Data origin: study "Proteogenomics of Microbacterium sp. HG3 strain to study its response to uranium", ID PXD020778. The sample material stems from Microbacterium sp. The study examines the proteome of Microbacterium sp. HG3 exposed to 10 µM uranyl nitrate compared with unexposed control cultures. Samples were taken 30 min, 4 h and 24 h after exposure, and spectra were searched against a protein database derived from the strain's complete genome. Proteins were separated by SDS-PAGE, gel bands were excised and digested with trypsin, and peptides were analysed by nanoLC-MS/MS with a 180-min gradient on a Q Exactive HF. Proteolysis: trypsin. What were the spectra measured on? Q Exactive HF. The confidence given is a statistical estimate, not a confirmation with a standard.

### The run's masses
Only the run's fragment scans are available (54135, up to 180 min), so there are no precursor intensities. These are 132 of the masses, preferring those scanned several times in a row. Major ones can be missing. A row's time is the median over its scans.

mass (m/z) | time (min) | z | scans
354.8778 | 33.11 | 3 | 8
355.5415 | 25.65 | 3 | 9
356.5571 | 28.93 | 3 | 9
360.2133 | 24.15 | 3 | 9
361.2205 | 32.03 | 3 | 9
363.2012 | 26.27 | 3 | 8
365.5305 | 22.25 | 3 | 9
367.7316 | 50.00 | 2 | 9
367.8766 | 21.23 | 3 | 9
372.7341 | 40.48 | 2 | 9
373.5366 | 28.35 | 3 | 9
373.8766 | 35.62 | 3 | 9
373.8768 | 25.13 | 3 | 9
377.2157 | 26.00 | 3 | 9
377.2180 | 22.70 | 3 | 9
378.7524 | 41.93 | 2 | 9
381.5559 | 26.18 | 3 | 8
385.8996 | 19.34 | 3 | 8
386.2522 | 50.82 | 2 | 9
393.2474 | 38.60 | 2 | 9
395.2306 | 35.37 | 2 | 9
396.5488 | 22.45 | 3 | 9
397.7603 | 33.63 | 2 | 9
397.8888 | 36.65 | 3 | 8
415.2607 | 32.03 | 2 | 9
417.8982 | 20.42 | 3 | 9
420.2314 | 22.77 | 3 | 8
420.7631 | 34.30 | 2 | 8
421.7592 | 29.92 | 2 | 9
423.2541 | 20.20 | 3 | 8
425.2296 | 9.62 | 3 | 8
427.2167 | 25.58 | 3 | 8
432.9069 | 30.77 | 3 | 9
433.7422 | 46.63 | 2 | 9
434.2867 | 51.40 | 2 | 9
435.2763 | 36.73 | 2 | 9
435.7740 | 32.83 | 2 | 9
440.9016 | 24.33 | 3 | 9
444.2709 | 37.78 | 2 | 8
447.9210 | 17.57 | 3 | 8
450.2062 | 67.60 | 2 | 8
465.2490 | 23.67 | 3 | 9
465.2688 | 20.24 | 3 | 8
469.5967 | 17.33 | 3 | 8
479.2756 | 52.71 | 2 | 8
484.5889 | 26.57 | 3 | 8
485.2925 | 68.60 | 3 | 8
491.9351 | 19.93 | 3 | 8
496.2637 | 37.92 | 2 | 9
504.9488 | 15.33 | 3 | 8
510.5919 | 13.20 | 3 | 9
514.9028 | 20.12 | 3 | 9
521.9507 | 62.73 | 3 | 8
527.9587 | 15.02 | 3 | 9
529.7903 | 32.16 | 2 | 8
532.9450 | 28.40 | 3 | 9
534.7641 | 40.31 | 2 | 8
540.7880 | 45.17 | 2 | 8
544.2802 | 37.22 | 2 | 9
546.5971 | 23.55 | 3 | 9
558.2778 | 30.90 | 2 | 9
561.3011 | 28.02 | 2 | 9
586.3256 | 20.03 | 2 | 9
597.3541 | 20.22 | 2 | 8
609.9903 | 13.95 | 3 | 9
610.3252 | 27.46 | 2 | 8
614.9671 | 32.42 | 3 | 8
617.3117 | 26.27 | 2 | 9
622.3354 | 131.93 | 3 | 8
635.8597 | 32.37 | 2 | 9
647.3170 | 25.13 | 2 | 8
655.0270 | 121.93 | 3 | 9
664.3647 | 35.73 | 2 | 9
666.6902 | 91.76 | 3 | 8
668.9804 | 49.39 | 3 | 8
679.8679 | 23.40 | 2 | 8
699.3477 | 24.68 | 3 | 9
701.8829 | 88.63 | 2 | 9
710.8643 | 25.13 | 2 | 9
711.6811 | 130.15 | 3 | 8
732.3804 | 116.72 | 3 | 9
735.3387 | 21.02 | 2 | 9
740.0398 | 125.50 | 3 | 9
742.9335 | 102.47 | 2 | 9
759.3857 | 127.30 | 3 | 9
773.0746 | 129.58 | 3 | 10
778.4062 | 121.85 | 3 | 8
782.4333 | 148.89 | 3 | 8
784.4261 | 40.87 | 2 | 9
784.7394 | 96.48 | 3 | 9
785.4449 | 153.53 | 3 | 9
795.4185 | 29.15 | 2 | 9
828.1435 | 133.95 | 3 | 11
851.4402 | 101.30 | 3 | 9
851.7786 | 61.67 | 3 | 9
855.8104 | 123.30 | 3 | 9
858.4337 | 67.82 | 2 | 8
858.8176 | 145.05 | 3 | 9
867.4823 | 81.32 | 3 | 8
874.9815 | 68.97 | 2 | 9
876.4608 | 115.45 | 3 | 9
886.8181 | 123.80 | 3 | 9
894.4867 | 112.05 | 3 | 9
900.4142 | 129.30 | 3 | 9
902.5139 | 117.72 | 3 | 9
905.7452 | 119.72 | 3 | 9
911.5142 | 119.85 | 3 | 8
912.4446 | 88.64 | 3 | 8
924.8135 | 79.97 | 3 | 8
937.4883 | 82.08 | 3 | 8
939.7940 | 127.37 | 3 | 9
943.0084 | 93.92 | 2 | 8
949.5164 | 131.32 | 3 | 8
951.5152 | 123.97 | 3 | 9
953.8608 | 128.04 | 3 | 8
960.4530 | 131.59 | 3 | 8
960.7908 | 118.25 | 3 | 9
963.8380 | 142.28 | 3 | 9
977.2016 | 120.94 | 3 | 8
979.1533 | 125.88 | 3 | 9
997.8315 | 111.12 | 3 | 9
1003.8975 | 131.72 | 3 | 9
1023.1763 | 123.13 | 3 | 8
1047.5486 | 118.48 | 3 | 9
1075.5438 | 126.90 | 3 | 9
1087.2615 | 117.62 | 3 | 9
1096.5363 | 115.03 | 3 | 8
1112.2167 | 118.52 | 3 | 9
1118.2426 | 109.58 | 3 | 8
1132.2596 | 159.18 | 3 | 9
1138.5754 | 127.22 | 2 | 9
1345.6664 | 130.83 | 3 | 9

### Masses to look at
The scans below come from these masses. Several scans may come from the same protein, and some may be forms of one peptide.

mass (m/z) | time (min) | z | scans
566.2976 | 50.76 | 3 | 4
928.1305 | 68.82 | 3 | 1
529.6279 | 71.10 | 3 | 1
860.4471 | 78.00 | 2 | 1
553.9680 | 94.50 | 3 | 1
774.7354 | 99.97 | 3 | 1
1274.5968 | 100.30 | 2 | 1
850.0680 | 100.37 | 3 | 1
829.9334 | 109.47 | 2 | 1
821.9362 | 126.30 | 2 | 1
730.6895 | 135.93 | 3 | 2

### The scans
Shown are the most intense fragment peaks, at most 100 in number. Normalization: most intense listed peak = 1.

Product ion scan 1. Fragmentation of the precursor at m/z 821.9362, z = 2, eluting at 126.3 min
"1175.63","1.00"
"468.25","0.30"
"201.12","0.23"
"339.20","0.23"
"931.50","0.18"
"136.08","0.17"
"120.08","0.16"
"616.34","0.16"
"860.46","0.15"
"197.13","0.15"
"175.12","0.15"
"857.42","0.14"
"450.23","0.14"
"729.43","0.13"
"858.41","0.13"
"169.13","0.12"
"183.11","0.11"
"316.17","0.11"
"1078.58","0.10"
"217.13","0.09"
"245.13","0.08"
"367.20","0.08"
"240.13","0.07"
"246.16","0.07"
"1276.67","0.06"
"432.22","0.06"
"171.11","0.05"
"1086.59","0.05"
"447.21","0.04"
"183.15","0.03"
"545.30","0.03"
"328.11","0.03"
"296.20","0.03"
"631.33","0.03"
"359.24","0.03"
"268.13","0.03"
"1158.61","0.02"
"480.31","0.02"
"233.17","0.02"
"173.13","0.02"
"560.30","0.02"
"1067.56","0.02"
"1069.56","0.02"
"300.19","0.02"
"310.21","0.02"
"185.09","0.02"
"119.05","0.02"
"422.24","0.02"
Ions assigned: 120.08 (Imm-F); 173.13 (int(VT-CO)); 175.12 (y1+); 183.11 (int(VT-H2O)); 201.12 (int(VT)); 217.13 (int(PF-CO)); 240.13 (a3+); 245.13 (int(PF)); 268.13 (b3+); 300.19 (int(VVT)); 316.17 (int(PFA)); 339.20 (a4+); 367.20 (b4+); 432.22 (y3+); 447.21 (int(PFAM)); 450.23 (b5-H2O+); 468.25 (b5+); 545.30 (y4+); 616.34 (y5+); 631.33 (int(PFAMIA)); 729.43 (y6+); 860.46 (y7+); 931.50 (y8+); 1078.58 (y9+); 1158.61 (y10-NH3+); 1175.63 (y10+); 1276.67 (y11+)
ID: [Gln->pyro-Glu]-QGVVTPFAMIALQER, confident
Source protein: Translational GTPase TypA (typA, A0ACD4B2Q7, Microbacterium maritypicum)

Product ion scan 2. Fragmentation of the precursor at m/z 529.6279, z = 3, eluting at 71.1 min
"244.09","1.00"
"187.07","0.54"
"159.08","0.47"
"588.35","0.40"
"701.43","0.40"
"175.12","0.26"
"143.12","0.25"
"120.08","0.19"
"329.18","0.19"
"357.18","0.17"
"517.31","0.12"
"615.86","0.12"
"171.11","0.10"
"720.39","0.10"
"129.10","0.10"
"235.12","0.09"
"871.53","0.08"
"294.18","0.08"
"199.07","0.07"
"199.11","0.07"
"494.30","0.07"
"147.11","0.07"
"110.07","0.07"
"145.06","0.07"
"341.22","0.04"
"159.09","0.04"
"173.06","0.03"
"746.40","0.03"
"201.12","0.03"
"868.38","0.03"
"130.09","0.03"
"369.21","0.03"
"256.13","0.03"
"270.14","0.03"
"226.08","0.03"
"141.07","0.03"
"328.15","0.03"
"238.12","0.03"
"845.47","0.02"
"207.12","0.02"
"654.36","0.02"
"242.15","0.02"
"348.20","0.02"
Ions assigned: 143.12 (int(GI-CO)); 159.08 (a2+); 171.11 (int(GI)); 175.12 (y1+); 187.07 (b2+); 199.11 (int(PT)); 201.12 (int(VT)); 226.08 (b3-H2O+); 238.12 (int(PTG-H2O)); 242.15 (int(AGI)); 244.09 (b3+); 256.13 (int(PTG)); 329.18 (a4+); 357.18 (b4+); 369.21 (int(GIPT)); 615.86 (y11++); 746.40 (y6-NH3+); 845.47 (y7-NH3+)
ID: DAGIPTGLVTMSLRR, leaning

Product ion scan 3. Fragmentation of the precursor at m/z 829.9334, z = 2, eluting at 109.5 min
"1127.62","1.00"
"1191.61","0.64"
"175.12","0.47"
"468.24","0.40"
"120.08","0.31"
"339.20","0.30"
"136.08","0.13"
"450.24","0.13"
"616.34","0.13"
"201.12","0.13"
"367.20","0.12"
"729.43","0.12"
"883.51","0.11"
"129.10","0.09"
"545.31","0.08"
Relative to scan 1, the neutral mass is about 15.99 Da heavier. Shared peaks include that scan's b4+, b5+, y1+, y4+, y5+ and y6+. Moved by the same mass: that scan's y10+ to 1191.61.
Ions assigned: 120.08 (Imm-F); 175.12 (y1+); 201.12 (int(VT)); 339.20 (a4+); 367.20 (b4+); 450.24 (b5-H2O+); 468.24 (b5+); 545.31 (y4+); 616.34 (y5+); 729.43 (y6+); 1127.62 (y10-CH4SO+); 1191.61 (y10+)
ID: [Gln->pyro-Glu]-QGVVTPFAM[Oxidation]IALQER, fairly confident
Source protein: Translational GTPase TypA (typA, A0ACD4B2Q7, Microbacterium maritypicum)

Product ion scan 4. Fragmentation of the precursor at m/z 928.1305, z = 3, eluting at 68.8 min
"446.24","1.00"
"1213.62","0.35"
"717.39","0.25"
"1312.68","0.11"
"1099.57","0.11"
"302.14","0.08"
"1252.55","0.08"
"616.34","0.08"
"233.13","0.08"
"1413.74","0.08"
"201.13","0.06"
Ions assigned: 201.13 (int(VT)); 233.13 (a2+); 446.24 (y4+); 616.34 (y6+); 717.39 (y7+); 1099.57 (y11+); 1213.62 (y12+); 1252.55 (b12-H2O+); 1312.68 (y13+); 1413.74 (y14+)
ID: M[Oxidation]LNGLHDVTDGTVTVNGDPITGIPSSR, fairly confident

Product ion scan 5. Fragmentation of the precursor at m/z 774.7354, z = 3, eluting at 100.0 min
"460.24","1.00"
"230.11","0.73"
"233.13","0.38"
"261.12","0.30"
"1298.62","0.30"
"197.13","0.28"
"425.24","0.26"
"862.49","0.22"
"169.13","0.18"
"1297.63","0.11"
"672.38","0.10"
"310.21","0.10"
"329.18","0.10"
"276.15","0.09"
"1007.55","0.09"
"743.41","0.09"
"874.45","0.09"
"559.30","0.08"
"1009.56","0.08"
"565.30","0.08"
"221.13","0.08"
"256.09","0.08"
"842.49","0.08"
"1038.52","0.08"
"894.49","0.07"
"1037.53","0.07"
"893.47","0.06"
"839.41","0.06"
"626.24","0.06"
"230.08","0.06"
Ions assigned: -
ID: no reliable match

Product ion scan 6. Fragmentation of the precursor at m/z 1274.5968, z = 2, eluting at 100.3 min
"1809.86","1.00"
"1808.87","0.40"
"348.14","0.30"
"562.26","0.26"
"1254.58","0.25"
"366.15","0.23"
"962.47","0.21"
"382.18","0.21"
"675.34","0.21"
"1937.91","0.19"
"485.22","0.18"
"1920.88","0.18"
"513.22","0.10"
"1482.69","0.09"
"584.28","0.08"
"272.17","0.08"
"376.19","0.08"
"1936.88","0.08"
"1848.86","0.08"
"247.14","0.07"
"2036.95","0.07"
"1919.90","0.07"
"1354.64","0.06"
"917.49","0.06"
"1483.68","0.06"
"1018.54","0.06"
Ions assigned: 247.14 (int(FV)); 348.14 (b3-H2O+); 366.15 (b3+); 376.19 (y3+); 382.18 (int(SFF)); 485.22 (a4+); 513.22 (b4+); 562.26 (y5+); 675.34 (y6+); 962.47 (y9+); 1254.58 (y11+); 1482.69 (y13+); 1808.87 (y16+); 1919.90 (y17-NH3+)
ID: MSFFVQPTQEVYEGMVIGENSR, fairly confident
Source protein: Translational GTPase TypA (typA, A0ACD4B2Q7, Microbacterium maritypicum)

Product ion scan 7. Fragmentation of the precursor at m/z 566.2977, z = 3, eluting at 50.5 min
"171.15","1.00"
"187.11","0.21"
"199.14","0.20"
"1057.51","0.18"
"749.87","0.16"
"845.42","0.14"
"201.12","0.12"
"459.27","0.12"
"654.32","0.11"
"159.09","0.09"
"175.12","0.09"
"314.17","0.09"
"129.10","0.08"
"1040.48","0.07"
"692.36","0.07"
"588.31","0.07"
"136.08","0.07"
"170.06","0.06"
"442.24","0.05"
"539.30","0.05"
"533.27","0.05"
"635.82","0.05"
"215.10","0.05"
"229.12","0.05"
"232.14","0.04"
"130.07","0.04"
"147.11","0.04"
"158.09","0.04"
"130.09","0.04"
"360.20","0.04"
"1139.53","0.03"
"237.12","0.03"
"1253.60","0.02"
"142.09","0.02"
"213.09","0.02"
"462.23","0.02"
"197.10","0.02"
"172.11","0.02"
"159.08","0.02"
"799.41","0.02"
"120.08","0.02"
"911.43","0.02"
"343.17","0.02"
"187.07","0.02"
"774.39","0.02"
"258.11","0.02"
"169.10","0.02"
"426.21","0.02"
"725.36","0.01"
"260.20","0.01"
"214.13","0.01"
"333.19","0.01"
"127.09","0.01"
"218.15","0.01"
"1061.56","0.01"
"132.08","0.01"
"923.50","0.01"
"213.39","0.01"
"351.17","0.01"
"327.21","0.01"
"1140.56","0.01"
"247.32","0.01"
Ions assigned: 158.09 (y1-NH3+); 159.08 (int(DA-CO)); 159.09 (Imm-W); 171.15 (a2+); 175.12 (y1+); 187.07 (int(DA)); 187.11 (int(VD-CO)); 199.14 (b2+); 201.12 (int(DI-CO)); 213.09 (int(PD)); 214.13 (y2-H2O+); 215.10 (int(VD)); 229.12 (int(DI)); 232.14 (y2+); 314.17 (b3+); 327.21 (int(IGR)); 343.17 (y3-NH3+); 360.20 (y3+); 426.21 (int(GRPD)); 442.24 (y4-NH3+); 459.27 (y4+); 533.27 (y14+++); 588.31 (y5+); 635.82 (y11++); 692.36 (y12++); 749.87 (y13++); 774.39 (y6+); 799.41 (y14++); 845.42 (y7+); 923.50 (b9+); 1040.48 (y9-NH3+); 1057.51 (y9+); 1253.60 (y11-NH3+)
ID: VVDIGRPDAWEVQGR, confident
Source protein: Translational GTPase TypA (typA, A0ACD4B2Q7, Microbacterium maritypicum)

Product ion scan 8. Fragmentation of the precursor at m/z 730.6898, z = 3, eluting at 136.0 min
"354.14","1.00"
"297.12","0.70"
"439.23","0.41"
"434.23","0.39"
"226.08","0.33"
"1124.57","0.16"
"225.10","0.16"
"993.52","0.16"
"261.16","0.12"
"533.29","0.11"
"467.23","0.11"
Ions assigned: 225.10 (int(SH)); 226.08 (b2+); 297.12 (b3+); 354.14 (b4+); 434.23 (y4+); 439.23 (a5+); 467.23 (b5+); 533.29 (y5+); 1124.57 (y10+)
ID: [Gln->pyro-Glu]-QNAGIFDISHMAEFLVTGEK, fairly confident

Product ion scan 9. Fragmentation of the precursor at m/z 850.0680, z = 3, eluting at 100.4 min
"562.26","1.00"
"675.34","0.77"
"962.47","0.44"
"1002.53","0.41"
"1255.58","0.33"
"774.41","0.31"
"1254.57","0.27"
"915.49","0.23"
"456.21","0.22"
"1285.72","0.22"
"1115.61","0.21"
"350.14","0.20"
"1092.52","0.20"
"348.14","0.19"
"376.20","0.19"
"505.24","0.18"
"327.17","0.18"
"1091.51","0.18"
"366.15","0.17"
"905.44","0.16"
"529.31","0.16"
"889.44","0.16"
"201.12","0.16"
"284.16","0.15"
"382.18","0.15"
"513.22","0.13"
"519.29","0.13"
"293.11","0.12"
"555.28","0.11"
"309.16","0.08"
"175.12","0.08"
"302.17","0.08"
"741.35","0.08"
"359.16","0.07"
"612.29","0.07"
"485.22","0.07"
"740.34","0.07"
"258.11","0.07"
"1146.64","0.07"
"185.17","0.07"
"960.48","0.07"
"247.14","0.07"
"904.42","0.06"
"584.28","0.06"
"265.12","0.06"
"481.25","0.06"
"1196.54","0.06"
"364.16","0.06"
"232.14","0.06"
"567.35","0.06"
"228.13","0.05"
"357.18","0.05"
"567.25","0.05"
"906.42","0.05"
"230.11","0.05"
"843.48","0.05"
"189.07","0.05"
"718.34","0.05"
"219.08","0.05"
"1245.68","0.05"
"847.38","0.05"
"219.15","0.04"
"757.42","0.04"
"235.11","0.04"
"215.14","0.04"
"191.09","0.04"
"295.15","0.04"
Same neutral mass as scan 6, at another charge and at about the same time. Shared peaks include that scan's b3+, b4+, y3+, y5+, y6+, y9+ and y11+.
Ions assigned: 175.12 (y1+); 189.07 (int(GM)); 191.09 (a2+); 219.08 (b2+); 228.13 (int(VQ)); 230.11 (int(TQ)); 235.11 (int(SF)); 247.14 (int(FV)); 258.11 (int(QE)); 265.12 (int(YE-CO)); 293.11 (int(YE)); 295.15 (int(FF)); 309.16 (int(QPT-H2O)); 327.17 (int(QPT)); 348.14 (b3-H2O+); 350.14 (int(YEG)); 357.18 (int(QEV)); 364.16 (int(SFF-H2O)); 366.15 (b3+); 376.20 (y3+); 382.18 (int(SFF)); 456.21 (int(PTQE)); 481.25 (int(SFFV)); 485.22 (a4+); 505.24 (y4+); 513.22 (b4+); 555.28 (int(PTQEV)); 562.26 (y5+); 612.29 (b5+); 675.34 (y6+); 718.34 (int(PTQEVY)); 740.34 (b6+); 774.41 (y7+); 962.47 (y9+); 1091.51 (y10+); 1092.52 (y10+ iso1); 1254.57 (y11+)
ID: MSFFVQPTQEVYEGMVIGENSR, confident
Source protein: Translational GTPase TypA (typA, A0ACD4B2Q7, Microbacterium maritypicum)

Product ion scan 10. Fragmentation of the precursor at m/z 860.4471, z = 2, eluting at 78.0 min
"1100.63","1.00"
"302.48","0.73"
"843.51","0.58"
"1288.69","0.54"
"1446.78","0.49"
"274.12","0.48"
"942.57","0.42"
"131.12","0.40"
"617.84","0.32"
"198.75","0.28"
Ions assigned: 274.12 (b2+); 843.51 (y8+); 942.57 (y9+); 1100.63 (y11+); 1288.69 (y13+); 1446.78 (y15+)
ID: LC[Carbamidomethyl]ASGMSAVTIAAQAIR, fairly confident

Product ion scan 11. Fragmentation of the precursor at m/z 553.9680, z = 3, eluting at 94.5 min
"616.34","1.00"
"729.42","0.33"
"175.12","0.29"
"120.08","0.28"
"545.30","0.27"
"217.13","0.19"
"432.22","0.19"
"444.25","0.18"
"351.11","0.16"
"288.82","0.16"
Relative to scan 1, this peptide measures about 17.02 Da heavier. The peaks in common include that scan's y1+, y3+, y4+, y5+ and y6+.
Ions assigned: 120.08 (Imm-F); 175.12 (y1+); 432.22 (y3+); 545.30 (y4+); 616.34 (y5+); 729.42 (y6+)
ID: QGVVTPFAMIALQER, fairly confident
Source protein: Translational GTPase TypA (typA, A0ACD4B2Q7, Microbacterium maritypicum)

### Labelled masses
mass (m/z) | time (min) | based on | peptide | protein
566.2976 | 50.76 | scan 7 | VVDIGRPDAWEVQGR | typA
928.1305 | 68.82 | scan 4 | M[Oxidation]LNGLHDVTDGTVTVNGDPITGIPSSR | -
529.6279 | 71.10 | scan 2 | DAGIPTGLVTMSLRR (uncertain) | -
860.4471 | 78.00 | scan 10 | LC[Carbamidomethyl]ASGMSAVTIAAQAIR | -
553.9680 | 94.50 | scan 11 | QGVVTPFAMIALQER | typA
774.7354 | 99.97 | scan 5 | unknown | -
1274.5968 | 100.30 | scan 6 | MSFFVQPTQEVYEGMVIGENSR | typA
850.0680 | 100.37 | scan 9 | MSFFVQPTQEVYEGMVIGENSR | typA
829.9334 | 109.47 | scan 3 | [Gln->pyro-Glu]-QGVVTPFAM[Oxidation]IALQER | typA
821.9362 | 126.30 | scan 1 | [Gln->pyro-Glu]-QGVVTPFAMIALQER | typA
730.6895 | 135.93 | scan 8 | [Gln->pyro-Glu]-QNAGIFDISHMAEFLVTGEK | -

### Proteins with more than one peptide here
- Scans 1, 3, 6, 7, 9 and 11: 3 peptides of Translational GTPase TypA (typA, A0ACD4B2Q7, Microbacterium maritypicum). These scans cover residues 374-388 and 519-555 of its 637 residues.